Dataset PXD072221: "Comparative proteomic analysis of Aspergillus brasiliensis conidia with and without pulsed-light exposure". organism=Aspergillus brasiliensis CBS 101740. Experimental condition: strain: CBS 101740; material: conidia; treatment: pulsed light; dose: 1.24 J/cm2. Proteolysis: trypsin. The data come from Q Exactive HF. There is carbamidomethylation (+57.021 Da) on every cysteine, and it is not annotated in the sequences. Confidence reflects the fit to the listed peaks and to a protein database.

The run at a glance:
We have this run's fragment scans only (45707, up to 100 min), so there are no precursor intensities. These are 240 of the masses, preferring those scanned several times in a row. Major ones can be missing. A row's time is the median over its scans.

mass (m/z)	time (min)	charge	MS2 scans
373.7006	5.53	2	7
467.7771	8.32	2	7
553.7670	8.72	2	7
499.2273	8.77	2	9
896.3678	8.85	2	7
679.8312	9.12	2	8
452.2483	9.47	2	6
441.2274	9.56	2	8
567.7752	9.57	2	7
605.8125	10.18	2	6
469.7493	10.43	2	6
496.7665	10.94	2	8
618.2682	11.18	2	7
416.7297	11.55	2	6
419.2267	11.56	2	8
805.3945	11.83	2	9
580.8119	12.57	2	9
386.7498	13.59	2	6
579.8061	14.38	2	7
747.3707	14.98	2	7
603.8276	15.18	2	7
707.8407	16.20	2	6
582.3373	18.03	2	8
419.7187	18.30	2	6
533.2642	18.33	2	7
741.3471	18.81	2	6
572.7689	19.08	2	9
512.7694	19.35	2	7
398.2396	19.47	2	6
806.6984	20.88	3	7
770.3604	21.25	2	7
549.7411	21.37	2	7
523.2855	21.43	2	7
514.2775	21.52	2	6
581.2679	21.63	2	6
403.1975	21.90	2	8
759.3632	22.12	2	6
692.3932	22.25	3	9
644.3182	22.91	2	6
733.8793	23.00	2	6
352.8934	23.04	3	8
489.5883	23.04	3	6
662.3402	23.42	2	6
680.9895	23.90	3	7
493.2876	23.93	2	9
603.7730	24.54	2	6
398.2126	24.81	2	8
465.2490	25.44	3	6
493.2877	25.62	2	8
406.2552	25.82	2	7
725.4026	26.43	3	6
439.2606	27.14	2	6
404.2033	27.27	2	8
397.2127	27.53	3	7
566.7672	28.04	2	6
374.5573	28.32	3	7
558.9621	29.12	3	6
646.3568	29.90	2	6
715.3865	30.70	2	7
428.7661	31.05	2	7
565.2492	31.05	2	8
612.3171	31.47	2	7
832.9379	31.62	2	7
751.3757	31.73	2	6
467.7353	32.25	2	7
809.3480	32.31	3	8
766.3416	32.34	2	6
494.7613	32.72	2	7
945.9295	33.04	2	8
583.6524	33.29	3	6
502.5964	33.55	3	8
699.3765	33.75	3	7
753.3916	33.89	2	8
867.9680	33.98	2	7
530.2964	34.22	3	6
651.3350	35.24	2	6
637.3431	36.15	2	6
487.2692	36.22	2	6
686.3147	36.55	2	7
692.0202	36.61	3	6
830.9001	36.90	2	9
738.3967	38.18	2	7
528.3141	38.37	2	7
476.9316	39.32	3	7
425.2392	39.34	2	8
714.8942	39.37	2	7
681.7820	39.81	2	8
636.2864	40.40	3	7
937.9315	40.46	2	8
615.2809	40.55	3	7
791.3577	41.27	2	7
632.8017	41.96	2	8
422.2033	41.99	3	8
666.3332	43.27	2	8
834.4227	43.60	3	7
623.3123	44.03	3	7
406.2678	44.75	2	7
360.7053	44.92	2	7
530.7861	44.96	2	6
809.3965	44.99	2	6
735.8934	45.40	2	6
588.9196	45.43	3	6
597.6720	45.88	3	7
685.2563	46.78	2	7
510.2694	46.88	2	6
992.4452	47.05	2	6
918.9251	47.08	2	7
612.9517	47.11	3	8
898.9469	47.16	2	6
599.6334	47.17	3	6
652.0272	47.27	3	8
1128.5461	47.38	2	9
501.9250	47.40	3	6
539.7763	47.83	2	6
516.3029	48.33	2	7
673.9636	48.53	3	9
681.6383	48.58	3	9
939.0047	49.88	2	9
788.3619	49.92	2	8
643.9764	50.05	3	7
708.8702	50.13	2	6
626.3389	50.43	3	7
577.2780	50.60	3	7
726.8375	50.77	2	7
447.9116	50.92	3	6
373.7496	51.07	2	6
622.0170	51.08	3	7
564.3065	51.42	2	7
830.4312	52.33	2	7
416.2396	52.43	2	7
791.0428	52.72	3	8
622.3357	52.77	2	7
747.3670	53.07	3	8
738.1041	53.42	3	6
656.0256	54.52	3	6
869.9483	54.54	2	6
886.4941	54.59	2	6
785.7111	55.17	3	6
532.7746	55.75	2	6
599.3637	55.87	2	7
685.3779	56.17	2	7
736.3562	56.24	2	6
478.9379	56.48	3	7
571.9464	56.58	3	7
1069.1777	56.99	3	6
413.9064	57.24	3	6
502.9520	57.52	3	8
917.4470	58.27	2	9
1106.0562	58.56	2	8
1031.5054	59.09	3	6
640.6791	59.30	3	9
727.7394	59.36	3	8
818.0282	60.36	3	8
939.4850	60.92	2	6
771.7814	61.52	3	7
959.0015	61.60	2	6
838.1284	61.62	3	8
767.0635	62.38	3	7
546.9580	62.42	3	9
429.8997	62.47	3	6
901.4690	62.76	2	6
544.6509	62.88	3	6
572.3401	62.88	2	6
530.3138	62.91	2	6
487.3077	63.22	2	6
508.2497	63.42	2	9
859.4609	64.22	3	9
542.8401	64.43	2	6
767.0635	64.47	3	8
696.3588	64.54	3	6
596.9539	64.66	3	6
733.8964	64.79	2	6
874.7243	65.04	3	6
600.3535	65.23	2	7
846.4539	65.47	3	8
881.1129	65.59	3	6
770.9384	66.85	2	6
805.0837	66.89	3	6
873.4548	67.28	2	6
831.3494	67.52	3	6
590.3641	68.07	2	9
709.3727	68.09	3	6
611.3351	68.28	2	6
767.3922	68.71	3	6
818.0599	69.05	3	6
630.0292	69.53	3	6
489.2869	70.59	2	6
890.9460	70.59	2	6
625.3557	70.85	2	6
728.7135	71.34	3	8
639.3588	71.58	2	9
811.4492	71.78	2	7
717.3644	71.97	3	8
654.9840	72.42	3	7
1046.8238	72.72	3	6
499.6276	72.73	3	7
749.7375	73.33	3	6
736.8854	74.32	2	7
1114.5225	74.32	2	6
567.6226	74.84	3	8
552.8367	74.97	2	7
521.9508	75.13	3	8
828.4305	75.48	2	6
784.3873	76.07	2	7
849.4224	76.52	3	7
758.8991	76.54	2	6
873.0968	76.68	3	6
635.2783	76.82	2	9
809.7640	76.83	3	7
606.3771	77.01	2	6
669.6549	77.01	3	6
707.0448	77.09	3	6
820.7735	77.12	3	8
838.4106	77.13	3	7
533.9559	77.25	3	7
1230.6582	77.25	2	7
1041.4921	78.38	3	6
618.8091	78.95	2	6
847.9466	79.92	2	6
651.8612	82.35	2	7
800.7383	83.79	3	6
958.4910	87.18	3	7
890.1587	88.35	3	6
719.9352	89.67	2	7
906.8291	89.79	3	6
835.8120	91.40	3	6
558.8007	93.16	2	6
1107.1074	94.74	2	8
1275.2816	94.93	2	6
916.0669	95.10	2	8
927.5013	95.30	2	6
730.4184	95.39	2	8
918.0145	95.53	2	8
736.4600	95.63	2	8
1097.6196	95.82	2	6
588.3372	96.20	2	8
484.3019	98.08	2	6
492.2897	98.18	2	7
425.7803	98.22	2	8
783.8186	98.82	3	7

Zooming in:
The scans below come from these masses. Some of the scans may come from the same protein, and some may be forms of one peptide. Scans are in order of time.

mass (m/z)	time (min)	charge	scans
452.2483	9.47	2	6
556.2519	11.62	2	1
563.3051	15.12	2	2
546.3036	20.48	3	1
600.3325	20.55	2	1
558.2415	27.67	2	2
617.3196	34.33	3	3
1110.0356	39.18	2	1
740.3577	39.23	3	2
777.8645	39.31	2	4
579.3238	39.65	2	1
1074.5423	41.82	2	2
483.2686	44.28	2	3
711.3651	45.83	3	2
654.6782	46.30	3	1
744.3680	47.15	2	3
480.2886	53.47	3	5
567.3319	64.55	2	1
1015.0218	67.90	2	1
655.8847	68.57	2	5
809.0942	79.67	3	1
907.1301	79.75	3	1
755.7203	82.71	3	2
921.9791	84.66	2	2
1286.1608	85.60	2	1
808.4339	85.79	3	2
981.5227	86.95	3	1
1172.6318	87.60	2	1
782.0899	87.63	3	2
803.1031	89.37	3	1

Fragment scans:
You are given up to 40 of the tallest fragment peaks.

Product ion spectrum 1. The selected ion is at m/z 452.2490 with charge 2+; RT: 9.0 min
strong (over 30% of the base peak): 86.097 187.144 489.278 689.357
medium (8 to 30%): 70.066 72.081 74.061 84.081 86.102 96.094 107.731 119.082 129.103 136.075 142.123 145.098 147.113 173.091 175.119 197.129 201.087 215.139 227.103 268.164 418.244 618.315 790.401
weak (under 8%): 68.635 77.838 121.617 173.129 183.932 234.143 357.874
Annotation: 74.06 [immonium T] | 86.10 [immonium L/I] | 145.10 [int(TA-CO)] | 173.09 [int(TA)] | 175.12 [y1] | 187.14 [a2] | 197.13 [b2-H2O] | 201.09 [int(AE)] | 215.14 [b2] | 268.16 [b3-H2O] | 418.24 [y4] | 489.28 [y5] | 618.32 [y6] | 689.36 [y7] | 790.40 [y8]
Leading candidate: ITAEAAATR
Estimated probability: 0.99

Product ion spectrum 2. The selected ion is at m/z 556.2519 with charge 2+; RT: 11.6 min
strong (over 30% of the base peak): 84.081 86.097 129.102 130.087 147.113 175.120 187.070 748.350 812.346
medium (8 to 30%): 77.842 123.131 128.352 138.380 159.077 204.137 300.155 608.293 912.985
Annotation: 84.08 [immonium K-NH3] | 86.10 [immonium L/I] | 129.10 [y1-H2O] | 130.09 [y1-NH3] | 147.11 [y1] | 159.08 [a2] | 187.07 [b2] | 204.14 [y2] | 300.16 [b3] | 608.29 [y6] | 748.35 [y8-CH4SO] | 812.35 [y8]
Leading candidate: DALGM[Oxidation]STSEGK
Estimated probability: 0.99

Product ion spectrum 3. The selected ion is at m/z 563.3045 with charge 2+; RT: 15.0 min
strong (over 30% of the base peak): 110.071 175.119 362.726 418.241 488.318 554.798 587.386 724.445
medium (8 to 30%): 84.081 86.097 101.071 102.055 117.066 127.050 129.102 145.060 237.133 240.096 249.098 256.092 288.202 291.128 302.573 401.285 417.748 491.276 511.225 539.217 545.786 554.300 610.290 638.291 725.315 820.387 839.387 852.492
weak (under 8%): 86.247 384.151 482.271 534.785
Annotation: 86.10 [immonium L/I] | 101.07 [immonium Q] | 102.06 [immonium E] | 110.07 [immonium H] | 117.07 [a2] | 127.05 [b2-H2O] | 145.06 [b2] | 175.12 [y1] | 237.13 [int(HV)] | 256.09 [b3-H2O] | 288.20 [y2] | 362.73 [y6^2] | 384.15 [b4-H2O] | 401.29 [y3] | 417.75 [y7-H2O^2] | 418.24 [y7-NH3^2] | 482.27 [y8-H2O^2] | 488.32 [y4] | 491.28 [y8^2] | 511.23 [a5] | 534.79 [y9^2] | 539.22 [b5] | 554.30 [precursor-H2O^2] | 554.80 [precursor-H2O^2 13C] | 587.39 [y5] | 610.29 [a6] | 638.29 [b6] | 724.45 [y6] | 725.32 [b7] | 820.39 [b8-H2O]
Leading candidate: GSEQHVSIIR
Estimated probability: 0.99

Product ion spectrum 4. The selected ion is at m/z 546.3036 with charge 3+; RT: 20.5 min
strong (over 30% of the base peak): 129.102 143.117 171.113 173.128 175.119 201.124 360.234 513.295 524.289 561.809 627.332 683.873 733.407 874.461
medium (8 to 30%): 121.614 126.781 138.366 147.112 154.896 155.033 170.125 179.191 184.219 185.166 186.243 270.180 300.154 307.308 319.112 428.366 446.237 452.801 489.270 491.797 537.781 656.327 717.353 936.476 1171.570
Annotation: no assignments
Leading candidate: no confident match

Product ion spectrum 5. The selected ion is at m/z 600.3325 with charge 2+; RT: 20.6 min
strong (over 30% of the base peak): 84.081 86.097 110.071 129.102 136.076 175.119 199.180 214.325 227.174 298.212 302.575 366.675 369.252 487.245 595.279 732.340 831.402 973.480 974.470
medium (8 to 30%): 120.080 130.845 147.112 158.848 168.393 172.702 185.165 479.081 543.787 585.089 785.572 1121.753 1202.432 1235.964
Annotation: 86.10 [immonium L/I] | 110.07 [immonium H] | 136.08 [immonium Y] | 175.12 [y1] | 199.18 [a2] | 227.17 [b2] | 298.21 [b3] | 366.68 [y6^2] | 369.25 [b4] | 487.25 [y9^2] | 543.79 [y10^2] | 595.28 [y5] | 732.34 [y6] | 831.40 [y7] | 973.48 [y9]
Leading candidate: ILAAVHGEAYR
Estimated probability: 0.99

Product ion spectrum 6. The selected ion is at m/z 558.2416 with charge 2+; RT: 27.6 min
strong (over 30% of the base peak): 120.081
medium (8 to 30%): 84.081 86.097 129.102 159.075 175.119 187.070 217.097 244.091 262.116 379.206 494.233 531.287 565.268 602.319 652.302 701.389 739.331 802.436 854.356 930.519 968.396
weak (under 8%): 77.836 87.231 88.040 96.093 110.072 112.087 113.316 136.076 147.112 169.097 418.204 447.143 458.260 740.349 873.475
Annotation: 112.09 [immonium R-NH3] | 120.08 [immonium F] | 159.08 [int(SA)] | 175.12 [y1] | 262.12 [b2] | 379.21 [y3] | 447.14 [b4-NH3] | 494.23 [y4] | 565.27 [y5] | 652.30 [y6] | 739.33 [y7] | 854.36 [y8] | 968.40 [y9]
Leading candidate: FNDSSADFGR
Estimated probability: 0.99
Probable second peptide in the scan: DAGATVAIGGER [z=2] - 187.07 [b2] | 244.09 [b3] | 418.20 [y4] | 531.29 [y5] | 602.32 [y6] | 701.39 [y7] | 802.44 [y8] | 873.48 [y9]

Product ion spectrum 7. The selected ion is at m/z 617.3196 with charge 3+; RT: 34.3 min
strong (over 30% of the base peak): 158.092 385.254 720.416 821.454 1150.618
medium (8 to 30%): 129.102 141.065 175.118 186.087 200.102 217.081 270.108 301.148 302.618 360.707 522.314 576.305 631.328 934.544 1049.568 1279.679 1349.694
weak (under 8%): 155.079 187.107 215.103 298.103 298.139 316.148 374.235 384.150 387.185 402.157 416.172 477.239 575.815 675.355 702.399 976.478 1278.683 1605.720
Annotation: 158.09 [a2] | 175.12 [y1] | 186.09 [b2] | 187.11 [int(DV-CO)] | 200.10 [int(AQ)] | 215.10 [int(DV)] | 217.08 [int(TD)] | 270.11 [b3-NH3] | 298.14 [int(TDV-H2O)] | 301.15 [int(AQT)] | 316.15 [int(TDV)] | 360.71 [y6^2] | 384.15 [b4-H2O] | 385.25 [y3] | 387.19 [int(ATDV)] | 402.16 [b4] | 522.31 [y4] | 575.82 [y10^2] | 631.33 [y11-NH3^2] | 675.36 [y12^2] | 702.40 [y6-H2O] | 720.42 [y6] | 821.45 [y7] | 934.54 [y8] | 1049.57 [y9] | 1150.62 [y10] | 1278.68 [y11] | 1279.68 [y11 13C] | 1349.69 [y12]
Leading candidate: NATDVAQTDLTPTHPIR
Estimated probability: 0.99

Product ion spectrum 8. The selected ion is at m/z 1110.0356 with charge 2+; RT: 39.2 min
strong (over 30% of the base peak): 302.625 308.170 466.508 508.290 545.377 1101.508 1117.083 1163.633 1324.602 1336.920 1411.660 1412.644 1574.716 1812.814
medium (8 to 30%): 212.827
Annotation: 308.17 [b3] | 508.29 [b5] | 1101.51 [precursor-NH3^2] | 1324.60 [y11] | 1411.66 [y12] | 1574.72 [y13] | 1812.81 [y15]
Leading candidate: GIHVTHYSPFGNQNELYSR
Estimated probability: 0.90

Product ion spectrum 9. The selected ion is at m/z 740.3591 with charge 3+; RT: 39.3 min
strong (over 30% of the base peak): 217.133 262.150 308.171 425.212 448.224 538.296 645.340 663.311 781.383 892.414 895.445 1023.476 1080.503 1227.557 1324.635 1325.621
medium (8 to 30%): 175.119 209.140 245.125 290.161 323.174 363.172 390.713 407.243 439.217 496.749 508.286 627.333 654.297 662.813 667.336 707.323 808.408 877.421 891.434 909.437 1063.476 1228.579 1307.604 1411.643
The same neutral mass as scan 8, in a different charge state and at about the same time. Recurring here: scan 8's b3, b5 and y12.
Annotation: 175.12 [y1] | 245.13 [y2-NH3] | 262.15 [y2] | 290.16 [b3-H2O] | 308.17 [b3] | 323.17 [b6^2] | 407.24 [b4] | 425.21 [y3] | 439.22 [b8-H2O^2] | 448.22 [b8^2] | 496.75 [b9^2] | 508.29 [b5] | 538.30 [y4] | 627.33 [b6-H2O] | 645.34 [b6] | 654.30 [y11-NH3^2] | 662.81 [y11^2] | 663.31 [y11^2 13C] | 667.34 [y5] | 781.38 [y6] | 808.41 [b7] | 877.42 [b8-H2O] | 891.43 [y7-H2O] | 892.41 [y7-NH3] | 895.45 [b8] | 909.44 [y7] | 1023.48 [y8] | 1063.48 [y9-NH3] | 1080.50 [y9] | 1227.56 [y10] | 1307.60 [y11-NH3] | 1324.64 [y11] | 1411.64 [y12]
Leading candidate: GIHVTHYSPFGNQNELYSR
Estimated probability: 0.99

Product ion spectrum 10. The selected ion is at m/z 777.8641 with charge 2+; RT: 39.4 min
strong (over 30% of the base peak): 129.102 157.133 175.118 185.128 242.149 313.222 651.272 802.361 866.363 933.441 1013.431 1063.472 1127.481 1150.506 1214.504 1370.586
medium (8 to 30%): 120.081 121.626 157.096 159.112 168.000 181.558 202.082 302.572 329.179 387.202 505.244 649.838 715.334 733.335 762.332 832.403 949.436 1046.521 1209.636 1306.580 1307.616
Annotation: 120.08 [immonium F] | 129.10 [int(GV-CO)] | 157.10 [int(GV)] | 157.13 [a2] | 175.12 [y1] | 185.13 [b2] | 202.08 [int(SN)] | 242.15 [b3] | 651.27 [y5] | 715.33 [y6-CH4SO] | 733.34 [y13-H2O^2] | 802.36 [y7-CH4SO] | 866.36 [y7] | 949.44 [y8-CH4SO] | 1013.43 [y8] | 1063.47 [y9-CH4SO] | 1127.48 [y9] | 1150.51 [y10-CH4SO] | 1214.50 [y10] | 1370.59 [y12]
Leading candidate: AIGVSNFSQAEM[Oxidation]ER
Estimated probability: 0.99

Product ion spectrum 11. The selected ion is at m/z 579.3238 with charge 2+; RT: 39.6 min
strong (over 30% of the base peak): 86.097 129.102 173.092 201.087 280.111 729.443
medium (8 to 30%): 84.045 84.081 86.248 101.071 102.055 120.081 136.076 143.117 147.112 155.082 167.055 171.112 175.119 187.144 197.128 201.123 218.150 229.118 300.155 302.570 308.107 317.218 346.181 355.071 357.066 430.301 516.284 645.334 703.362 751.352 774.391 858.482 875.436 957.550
Annotation: 84.05 [immonium E-H2O] | 84.08 [immonium K-NH3] | 86.10 [immonium L/I] | 102.06 [immonium E] | 129.10 [y1-H2O] | 143.12 [int(VA-CO)] | 147.11 [y1] | 171.11 [int(VA)] | 173.09 [a2] | 201.09 [b2] | 201.12 [y2-NH3] | 218.15 [y2] | 229.12 [int(EV)] | 300.16 [b3] | 317.22 [y3] | 430.30 [y4] | 729.44 [y7] | 858.48 [y8] | 957.55 [y9]
Leading candidate: AEVEGEILVAK
Estimated probability: 0.99

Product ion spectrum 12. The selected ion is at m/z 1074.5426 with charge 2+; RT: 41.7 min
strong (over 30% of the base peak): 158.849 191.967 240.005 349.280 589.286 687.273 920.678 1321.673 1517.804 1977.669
Annotation: 589.29 [y5] | 1321.67 [y12] | 1517.80 [y14]
Leading candidate: M[Oxidation]GAVNAAPVPHLSNALPESEK
Estimated probability: 0.60

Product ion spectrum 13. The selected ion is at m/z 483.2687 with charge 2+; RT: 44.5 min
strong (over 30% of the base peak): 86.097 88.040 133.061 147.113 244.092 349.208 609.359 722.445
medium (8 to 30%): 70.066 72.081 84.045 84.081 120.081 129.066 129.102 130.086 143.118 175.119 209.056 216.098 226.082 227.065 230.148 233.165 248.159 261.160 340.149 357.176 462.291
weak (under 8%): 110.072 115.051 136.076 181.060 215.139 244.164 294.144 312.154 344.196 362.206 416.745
Annotation: 84.05 [immonium Q-NH3] | 84.08 [immonium K-NH3] | 86.10 [immonium L/I] | 88.04 [a1] | 120.08 [immonium F] | 129.10 [y1-H2O] | 130.09 [y1-NH3] | 147.11 [y1] | 215.14 [int(IT)] | 216.10 [a2] | 226.08 [b2-H2O] | 227.07 [b2-NH3] | 230.15 [y2-H2O] | 233.17 [int(LF-CO)] | 244.09 [b2] | 248.16 [y2] | 261.16 [int(LF)] | 340.15 [b3-NH3] | 344.20 [int(FIT-H2O)] | 349.21 [y3] | 357.18 [b3] | 362.21 [int(FIT)] | 416.75 [y7-H2O^2] | 462.29 [y4] | 609.36 [y5] | 722.45 [y6]
Leading candidate: DQLFITTK
Estimated probability: 0.99

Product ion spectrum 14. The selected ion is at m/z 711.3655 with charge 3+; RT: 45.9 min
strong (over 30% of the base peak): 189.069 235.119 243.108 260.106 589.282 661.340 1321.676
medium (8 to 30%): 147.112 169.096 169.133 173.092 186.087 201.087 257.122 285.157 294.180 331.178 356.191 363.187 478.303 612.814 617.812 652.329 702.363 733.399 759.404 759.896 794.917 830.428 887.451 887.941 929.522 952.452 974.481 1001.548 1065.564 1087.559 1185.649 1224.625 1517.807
Annotation: 147.11 [y1] | 169.10 [int(AP)] | 173.09 [y3-H2O^2] | 186.09 [int(NA)] | 189.07 [b2] | 235.12 [int(PH)] | 257.12 [int(NAA)] | 260.11 [b3] | 285.16 [int(AVN)] | 294.18 [int(PVP)] | 356.19 [int(AVNA)] | 363.19 [y3] | 589.28 [y5] | 612.81 [y11^2] | 652.33 [y12-H2O^2] | 661.34 [y12^2] | 702.36 [y6] | 759.40 [y14^2] | 794.92 [y15^2] | 830.43 [y16^2] | 887.45 [y8] | 974.48 [y9] | 1087.56 [y10] | 1224.63 [y11] | 1321.68 [y12] | 1517.81 [y14]
Leading candidate: MGAVNAAPVPHLSNALPESEK
Estimated probability: 0.99

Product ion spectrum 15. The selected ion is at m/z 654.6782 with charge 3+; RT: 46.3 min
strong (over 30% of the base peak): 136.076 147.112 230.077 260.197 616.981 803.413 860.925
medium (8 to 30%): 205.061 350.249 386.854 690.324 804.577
Annotation: 147.11 [y1] | 230.08 [int(DN)] | 260.20 [y2] | 616.98 [y16^3] | 690.32 [y6] | 803.41 [y7] | 860.93 [y15^2]
Leading candidate: IKDNLQGDFKLDAEDLK
Estimated probability: 0.90

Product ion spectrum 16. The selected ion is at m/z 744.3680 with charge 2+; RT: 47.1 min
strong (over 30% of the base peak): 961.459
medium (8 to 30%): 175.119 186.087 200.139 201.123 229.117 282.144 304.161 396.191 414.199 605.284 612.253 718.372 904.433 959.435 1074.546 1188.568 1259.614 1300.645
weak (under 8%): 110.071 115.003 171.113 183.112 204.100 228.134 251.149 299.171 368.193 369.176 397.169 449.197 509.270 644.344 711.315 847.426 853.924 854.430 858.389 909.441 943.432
Annotation: 171.11 [int(VA)] | 175.12 [y1] | 186.09 [int(AN)] | 200.14 [int(NI-CO)] | 201.12 [a2] | 228.13 [int(NI)] | 229.12 [b2] | 282.14 [b3-H2O] | 299.17 [int(ANI)] | 304.16 [y2] | 396.19 [b4-H2O] | 397.17 [b4-NH3] | 414.20 [b4] | 509.27 [b5-H2O] | 605.28 [y5] | 718.37 [y6] | 847.43 [y7] | 904.43 [y8] | 943.43 [y9-H2O] | 961.46 [y9] | 1074.55 [y10] | 1188.57 [y11] | 1259.61 [y12]
Leading candidate: EVANIGGELSVDER
Estimated probability: 0.99

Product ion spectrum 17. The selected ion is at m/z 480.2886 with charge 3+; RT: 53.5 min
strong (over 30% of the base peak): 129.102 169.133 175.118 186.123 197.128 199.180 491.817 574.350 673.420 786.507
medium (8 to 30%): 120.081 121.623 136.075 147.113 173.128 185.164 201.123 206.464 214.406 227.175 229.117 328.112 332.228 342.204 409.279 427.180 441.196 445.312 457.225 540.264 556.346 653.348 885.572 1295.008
Annotation: 129.10 [y1-H2O] | 147.11 [y1] | 169.13 [int(PV-CO)] | 186.12 [int(GK)] | 197.13 [int(PV)] | 199.18 [a2] | 201.12 [int(ID-CO)] | 227.18 [b2] | 229.12 [int(ID)] | 328.11 [int(DDP)] | 332.23 [y3] | 342.20 [b3] | 409.28 [int(PVLV)] | 427.18 [int(DDPV)] | 441.20 [int(IDDP)] | 445.31 [y4] | 457.23 [b4] | 491.82 [y9^2] | 556.35 [y5-H2O] | 574.35 [y5] | 653.35 [b6] | 673.42 [y6] | 786.51 [y7] | 885.57 [y8]
Leading candidate: LIDDPVLVEIGKK
Estimated probability: 0.99

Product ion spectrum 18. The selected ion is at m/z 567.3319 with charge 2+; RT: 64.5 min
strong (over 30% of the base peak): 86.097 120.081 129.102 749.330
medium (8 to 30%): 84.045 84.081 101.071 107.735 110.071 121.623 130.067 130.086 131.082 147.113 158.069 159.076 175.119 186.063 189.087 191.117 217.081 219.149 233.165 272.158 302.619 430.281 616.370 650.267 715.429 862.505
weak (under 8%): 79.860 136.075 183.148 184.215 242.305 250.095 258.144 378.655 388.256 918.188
Annotation: 84.05 [immonium Q-NH3] | 84.08 [immonium K-NH3] | 86.10 [immonium L/I] | 101.07 [immonium Q] | 120.08 [immonium F] | 129.10 [y1-H2O] | 130.09 [y1-NH3] | 131.08 [a2] | 147.11 [y1] | 159.08 [b2] | 258.14 [y2-NH3] | 272.16 [b3] | 388.26 [y3] | 616.37 [y5] | 715.43 [y6] | 862.51 [y7]
Leading candidate: SAIFVIDIQK
Estimated probability: 0.99

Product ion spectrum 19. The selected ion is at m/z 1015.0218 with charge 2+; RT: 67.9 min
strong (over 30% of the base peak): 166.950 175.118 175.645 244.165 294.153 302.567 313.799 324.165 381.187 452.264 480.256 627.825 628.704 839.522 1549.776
Annotation: 244.17 [y2] | 294.15 [int(VHG)] | 324.17 [b3] | 381.19 [b4] | 452.26 [a5] | 480.26 [b5] | 1549.78 [y14]
Leading candidate: SVHGVPGDYNLAALDYLPK
Estimated probability: 0.60

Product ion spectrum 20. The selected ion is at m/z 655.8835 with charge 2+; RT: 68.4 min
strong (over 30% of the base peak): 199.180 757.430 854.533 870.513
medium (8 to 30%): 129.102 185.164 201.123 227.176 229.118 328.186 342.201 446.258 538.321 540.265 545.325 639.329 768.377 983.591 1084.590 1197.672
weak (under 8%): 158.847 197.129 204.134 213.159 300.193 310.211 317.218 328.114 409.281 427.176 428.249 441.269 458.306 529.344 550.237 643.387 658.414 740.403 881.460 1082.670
Compared with scan 17, this peptide measures about 128.09 Da lighter. The peaks in common include scan 17's b2 and b3. Moved by the same mass: that scan's y3 to 204.13 (y2 here), y4 to 317.22 (y3 here), y5 to 446.26 (y4 here), y6 to 545.33 (y5 here), y7 to 658.41 (y6 here).
Annotation: 129.10 [y1-H2O] | 185.16 [int(VL-CO)] | 197.13 [int(PV)] | 199.18 [a2] | 201.12 [int(ID-CO)] | 204.13 [y2] | 213.16 [int(VL)] | 227.18 [b2] | 229.12 [int(ID)] | 300.19 [y3-NH3] | 310.21 [int(PVL)] | 317.22 [y3] | 328.11 [int(DDP)] | 342.20 [b3] | 409.28 [int(PVLV)] | 428.25 [y4-H2O] | 441.27 [int(VLVE)] | 446.26 [y4] | 538.32 [int(PVLVE)] | 545.33 [y5] | 658.41 [y6] | 854.53 [y8] | 1084.59 [y10] | 1197.67 [y11]
Leading candidate: LIDDPVLVEIGK
Estimated probability: 0.99

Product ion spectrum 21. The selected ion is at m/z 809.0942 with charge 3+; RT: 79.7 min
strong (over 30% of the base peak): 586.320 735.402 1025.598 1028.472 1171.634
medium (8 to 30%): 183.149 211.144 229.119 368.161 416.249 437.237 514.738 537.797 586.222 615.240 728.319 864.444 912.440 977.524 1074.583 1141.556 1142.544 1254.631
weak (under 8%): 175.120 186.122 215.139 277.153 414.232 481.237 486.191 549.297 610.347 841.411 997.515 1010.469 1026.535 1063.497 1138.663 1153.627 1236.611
Annotation: 183.15 [int(LP-CO)] | 186.12 [int(GK)] | 211.14 [int(LP)] | 229.12 [b2] | 414.23 [b4] | 437.24 [int(PPLE)] | 514.74 [b9^2] | 537.80 [y10^2] | 586.32 [y11^2] | 615.24 [int(PSDWE)] | 728.32 [int(PSDWEL)] | 735.40 [y7] | 864.44 [y8] | 977.52 [y9] | 997.52 [y18-H2O^2] | 1010.47 [b9-H2O] | 1028.47 [b9] | 1074.58 [y10] | 1141.56 [b10] | 1153.63 [y11-H2O] | 1171.63 [y11] | 1236.61 [b11-H2O] | 1254.63 [b11]
Leading candidate: IDGKPSDWELLPPLEPYGSALK
Estimated probability: 0.90

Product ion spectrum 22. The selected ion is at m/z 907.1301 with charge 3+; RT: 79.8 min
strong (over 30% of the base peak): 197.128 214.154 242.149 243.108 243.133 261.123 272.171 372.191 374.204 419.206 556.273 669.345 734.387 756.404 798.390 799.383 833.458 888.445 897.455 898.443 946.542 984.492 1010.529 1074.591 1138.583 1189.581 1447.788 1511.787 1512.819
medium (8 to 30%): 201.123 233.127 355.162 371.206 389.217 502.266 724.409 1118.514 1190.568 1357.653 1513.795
Annotation: 214.15 [a2] | 233.13 [int(PY-CO)] | 242.15 [b2] | 243.11 [int(NQ)] | 243.13 [int(EL)] | 261.12 [int(PY)] | 272.17 [y2] | 371.21 [b3-H2O] | 372.19 [b3-NH3] | 374.20 [int(PYL)] | 389.22 [b3] | 419.21 [y3] | 502.27 [int(PYLQ)] | 669.35 [y5] | 734.39 [y6-CH4SO] | 756.40 [y12^2] | 798.39 [y6] | 833.46 [y7-CH4SO] | 897.46 [y7] | 946.54 [y8-CH4SO] | 1010.53 [y8] | 1118.51 [b10-H2O] | 1138.58 [y9] | 1511.79 [y12]
Leading candidate: QLFANQEFASAPYLQLVELHM[Oxidation]PR at M+1
Estimated probability: 0.98

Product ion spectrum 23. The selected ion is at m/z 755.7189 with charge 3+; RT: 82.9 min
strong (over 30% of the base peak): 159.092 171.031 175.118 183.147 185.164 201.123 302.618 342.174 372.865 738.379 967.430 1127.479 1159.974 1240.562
Annotation: 175.12 [y1] | 342.17 [b3] | 738.38 [y6] | 967.43 [y8] | 1127.48 [y9] | 1240.56 [y10]
Leading candidate: NNLNPIIFVICNN[Deamidated]GYTIER
Estimated probability: 0.80
Competing matches: NNLNPIIFVICN[Deamidated]NGYTIER, probability 0.10
Same sequence; the site is what is uncertain.

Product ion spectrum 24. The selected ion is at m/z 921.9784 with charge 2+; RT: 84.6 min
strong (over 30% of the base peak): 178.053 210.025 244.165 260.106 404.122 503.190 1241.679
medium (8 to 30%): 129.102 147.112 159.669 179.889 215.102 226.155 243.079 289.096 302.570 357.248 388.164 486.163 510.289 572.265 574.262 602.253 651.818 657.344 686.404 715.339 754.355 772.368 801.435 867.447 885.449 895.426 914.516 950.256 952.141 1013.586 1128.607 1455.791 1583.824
Annotation: 129.10 [y1-H2O] | 147.11 [y1] | 215.10 [int(DV)] | 226.16 [y2-H2O] | 244.17 [y2] | 260.11 [b2] | 289.10 [int(CQ)] | 357.25 [y3] | 388.16 [b3] | 404.12 [int(CQD)] | 486.16 [b4-NH3] | 503.19 [b4] | 574.26 [a5] | 602.25 [b5] | 686.40 [y6] | 715.34 [b6] | 801.44 [y7] | 914.52 [y8] | 1013.59 [y9] | 1128.61 [y10] | 1241.68 [y11] | 1455.79 [y13]
Leading candidate: VCQDVLDVLDESLIPK
Estimated probability: 0.99

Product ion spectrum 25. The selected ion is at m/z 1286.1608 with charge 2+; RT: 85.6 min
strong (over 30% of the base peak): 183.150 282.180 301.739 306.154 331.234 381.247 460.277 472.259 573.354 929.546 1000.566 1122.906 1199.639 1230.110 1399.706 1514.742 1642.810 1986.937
Annotation: 183.15 [a2] | 282.18 [b3] | 331.23 [y3] | 381.25 [b4] | 460.28 [y4] | 573.35 [y5] | 1000.57 [y9] | 1199.64 [y11] | 1399.71 [y13] | 1514.74 [y14] | 1642.81 [y15] | 1986.94 [y18]
Leading candidate: IPAVGFGTWQDAEAQEQAVLEAIK
Estimated probability: 0.90

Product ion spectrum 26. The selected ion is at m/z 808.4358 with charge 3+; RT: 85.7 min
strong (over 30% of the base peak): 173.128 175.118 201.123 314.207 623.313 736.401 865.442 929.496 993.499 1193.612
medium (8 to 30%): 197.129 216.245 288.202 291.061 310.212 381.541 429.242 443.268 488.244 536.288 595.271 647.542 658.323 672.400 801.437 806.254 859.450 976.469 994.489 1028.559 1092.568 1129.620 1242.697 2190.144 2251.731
Annotation: 173.13 [a2] | 175.12 [y1] | 201.12 [b2] | 288.20 [y2] | 314.21 [b3] | 443.27 [b4-H2O] | 488.24 [y8-H2O^2] | 536.29 [y4] | 623.31 [y5] | 672.40 [y6-CH4SO] | 736.40 [y6] | 865.44 [y7] | 929.50 [y8-CH4SO] | 976.47 [y8-NH3] | 993.50 [y8] | 1092.57 [y9] | 1129.62 [y10-CH4SO] | 1193.61 [y10] | 1242.70 [y11-CH4SO]
Leading candidate: TVLFVGDGSLQLTVQELSTM[Oxidation]IR
Estimated probability: 0.99

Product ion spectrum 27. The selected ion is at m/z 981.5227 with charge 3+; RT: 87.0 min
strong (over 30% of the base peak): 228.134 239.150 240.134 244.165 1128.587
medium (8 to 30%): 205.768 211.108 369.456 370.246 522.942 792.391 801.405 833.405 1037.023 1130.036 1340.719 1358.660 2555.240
Annotation: 239.15 [b2-H2O] | 240.13 [b2-NH3] | 244.17 [y2] | 370.25 [b3] | 792.39 [b13-H2O^2] | 801.41 [b13^2] | 1128.59 [b19^2] | 2555.24 [y22-NH3]
Leading candidate: QKIETELEKVCQDVLDVLDESLIPK at M+1
Estimated probability: 0.60

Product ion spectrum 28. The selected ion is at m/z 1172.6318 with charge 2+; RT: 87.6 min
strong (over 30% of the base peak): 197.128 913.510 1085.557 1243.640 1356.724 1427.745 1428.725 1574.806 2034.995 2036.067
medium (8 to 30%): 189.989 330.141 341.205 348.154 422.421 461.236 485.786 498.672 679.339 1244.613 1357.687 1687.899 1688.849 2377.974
Annotation: 197.13 [b2] | 348.15 [int(PSY)] | 461.24 [int(IPSY)] | 679.34 [int(PSYLFA)] | 913.51 [y9] | 1085.56 [y11] | 1427.75 [y15] | 1574.81 [y16] | 1687.90 [y17]
Leading candidate: VPIPSYLFALASGDISEAAIGPR
Estimated probability: 0.90

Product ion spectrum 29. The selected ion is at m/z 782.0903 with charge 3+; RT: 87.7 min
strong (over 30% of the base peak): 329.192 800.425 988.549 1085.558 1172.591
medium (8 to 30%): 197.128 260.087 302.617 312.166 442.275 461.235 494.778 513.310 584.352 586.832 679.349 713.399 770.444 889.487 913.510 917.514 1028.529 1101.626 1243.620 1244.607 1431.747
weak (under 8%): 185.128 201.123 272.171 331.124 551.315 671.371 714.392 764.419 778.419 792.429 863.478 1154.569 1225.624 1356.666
The same neutral mass as scan 28, in a different charge state and at about the same time. Recurring here: that scan's b2, y9 and y11.
Annotation: 185.13 [int(AL)] | 197.13 [b2] | 201.12 [int(IS)] | 260.09 [int(SGD)] | 272.17 [y2] | 312.17 [y3-NH3] | 329.19 [y3] | 331.12 [int(ASGD)] | 442.28 [y4] | 461.24 [int(IPSY)] | 513.31 [y5] | 584.35 [y6] | 671.37 [int(PIPSYL)] | 713.40 [y7] | 770.44 [b7] | 800.43 [y8] | 913.51 [y9] | 917.51 [b8] | 988.55 [b9] | 1028.53 [y10] | 1085.56 [y11] | 1101.63 [b10] | 1154.57 [y12-H2O] | 1172.59 [y12] | 1225.62 [y13-H2O] | 1243.62 [y13] | 1431.75 [b14]
Leading candidate: VPIPSYLFALASGDISEAAIGPR
Estimated probability: 0.99

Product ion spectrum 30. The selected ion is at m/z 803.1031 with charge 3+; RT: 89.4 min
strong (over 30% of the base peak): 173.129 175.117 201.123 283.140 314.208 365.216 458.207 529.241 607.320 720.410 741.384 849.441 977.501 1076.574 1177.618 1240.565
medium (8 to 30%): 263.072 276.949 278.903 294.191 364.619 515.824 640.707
Compared with scan 26, the neutral mass is about 16.00 Da lighter. The peaks in common include that scan's b2, b3 and y1. Shifted by that mass: scan 26's y5 to 607.32, y6 to 720.41, y7 to 849.44, y8 to 977.50, y9 to 1076.57.
Annotation: 173.13 [a2] | 175.12 [y1] | 201.12 [b2] | 314.21 [b3] | 607.32 [y5] | 720.41 [y6] | 849.44 [y7] | 977.50 [y8] | 1076.57 [y9] | 1177.62 [y10]
Leading candidate: TVLFVGDGSLQLTVQELSTMIR
Estimated probability: 0.90

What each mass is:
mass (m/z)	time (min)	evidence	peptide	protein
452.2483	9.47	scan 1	ITAEAAATR	Pyruvate decarboxylase (A0A1L9UWP5)
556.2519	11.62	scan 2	DALGM[Oxidation]STSEGK	Leukotriene A(4) hydrolase (A0A1L9U763)
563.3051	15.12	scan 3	GSEQHVSIIR	14-3-3 domain-containing protein (A0A1L9UGE7)
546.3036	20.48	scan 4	unknown	-
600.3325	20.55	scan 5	ILAAVHGEAYR	Leukotriene A(4) hydrolase (A0A1L9U763)
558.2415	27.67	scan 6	FNDSSADFGR	D-xylose reductase [NAD(P)H] (A0A1L9UR43)
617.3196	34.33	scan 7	NATDVAQTDLTPTHPIR	14-3-3 domain-containing protein (A0A1L9UGE7)
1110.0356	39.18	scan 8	GIHVTHYSPFGNQNELYSR	D-xylose reductase [NAD(P)H] (A0A1L9UR43)
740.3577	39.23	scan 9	GIHVTHYSPFGNQNELYSR	D-xylose reductase [NAD(P)H] (A0A1L9UR43)
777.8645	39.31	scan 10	AIGVSNFSQAEM[Oxidation]ER	D-xylose reductase [NAD(P)H] (A0A1L9UR43)
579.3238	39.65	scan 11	AEVEGEILVAK	Isochorismatase-like domain-containing protein (A0A1L9UHC8)
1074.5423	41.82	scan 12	M[Oxidation]GAVNAAPVPHLSNALPESEK (uncertain)	Pyruvate decarboxylase (A0A1L9UWP5), if the peptide is right
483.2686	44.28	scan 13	DQLFITTK	D-xylose reductase [NAD(P)H] (A0A1L9UR43)
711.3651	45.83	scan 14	MGAVNAAPVPHLSNALPESEK	Pyruvate decarboxylase (A0A1L9UWP5)
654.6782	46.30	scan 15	IKDNLQGDFKLDAEDLK	D-xylose reductase [NAD(P)H] (A0A1L9UR43)
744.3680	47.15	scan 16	EVANIGGELSVDER	14-3-3 domain-containing protein (A0A1L9UGE7)
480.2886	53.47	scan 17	LIDDPVLVEIGKK	D-xylose reductase [NAD(P)H] (A0A1L9UR43)
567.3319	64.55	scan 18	SAIFVIDIQK	Isochorismatase-like domain-containing protein (A0A1L9UHC8)
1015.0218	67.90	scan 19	SVHGVPGDYNLAALDYLPK (uncertain)	Pyruvate decarboxylase (A0A1L9UWP5), if the peptide is right
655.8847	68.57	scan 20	LIDDPVLVEIGK	D-xylose reductase [NAD(P)H] (A0A1L9UR43)
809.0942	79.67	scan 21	IDGKPSDWELLPPLEPYGSALK	Leukotriene A(4) hydrolase (A0A1L9U763)
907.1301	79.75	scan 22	QLFANQEFASAPYLQLVELHM[Oxidation]PR at M+1	Pyruvate decarboxylase (A0A1L9UWP5)
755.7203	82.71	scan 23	NNLNPIIFVICNN[Deamidated]GYTIER (site uncertain)	Pyruvate decarboxylase (A0A1L9UWP5)
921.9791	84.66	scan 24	VCQDVLDVLDESLIPK	14-3-3 domain-containing protein (A0A1L9UGE7)
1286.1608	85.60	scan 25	IPAVGFGTWQDAEAQEQAVLEAIK	D-xylose reductase [NAD(P)H] (A0A1L9UR43)
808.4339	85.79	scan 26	TVLFVGDGSLQLTVQELSTM[Oxidation]IR	Pyruvate decarboxylase (A0A1L9UWP5)
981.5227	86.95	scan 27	QKIETELEKVCQDVLDVLDESLIPK at M+1 (uncertain)	14-3-3 domain-containing protein (A0A1L9UGE7), if the peptide is right
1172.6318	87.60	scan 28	VPIPSYLFALASGDISEAAIGPR	Leukotriene A(4) hydrolase (A0A1L9U763)
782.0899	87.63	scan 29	VPIPSYLFALASGDISEAAIGPR	Leukotriene A(4) hydrolase (A0A1L9U763)
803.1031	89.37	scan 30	TVLFVGDGSLQLTVQELSTMIR	Pyruvate decarboxylase (A0A1L9UWP5)

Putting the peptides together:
- Scans 1, 14, 22, 23, 26 and 30: 5 peptides of Pyruvate decarboxylase (ASPBRDRAFT_116396, A0A1L9UWP5). These scans cover residues 346-366, 445-485, 528-550 and 559-567 of its 569 residues. Scans 12 and 19 may belong here too.
- Scans 2, 5, 21, 28 and 29: 4 peptides of Leukotriene A(4) hydrolase (ASPBRDRAFT_200201, A0A1L9U763). These scans cover residues 117-138, 226-236, 245-267 and 379-389 of its 661 residues.
- Scans 3, 7, 16 and 24: 4 peptides of 14-3-3 domain-containing protein (ASPBRDRAFT_197436, A0A1L9UGE7). These scans cover residues 58-71, 103-112, 125-140 and 183-199 of its 300 residues. Scan 27 may belong here too.
- Scans 6, 8, 9, 10, 13, 15, 17, 20 and 25: 8 peptides of D-xylose reductase [NAD(P)H] (ASPBRDRAFT_174976, A0A1L9UR43). These scans cover residues 13-36, 66-73, 151-164, 197-215, 222-234, 264-280 and 291-300 of its 311 residues.
- Scans 11 and 18: 2 peptides of Isochorismatase-like domain-containing protein (ASPBRDRAFT_154052, A0A1L9UHC8). These scans cover residues 4-13 and 84-94 of its 195 residues.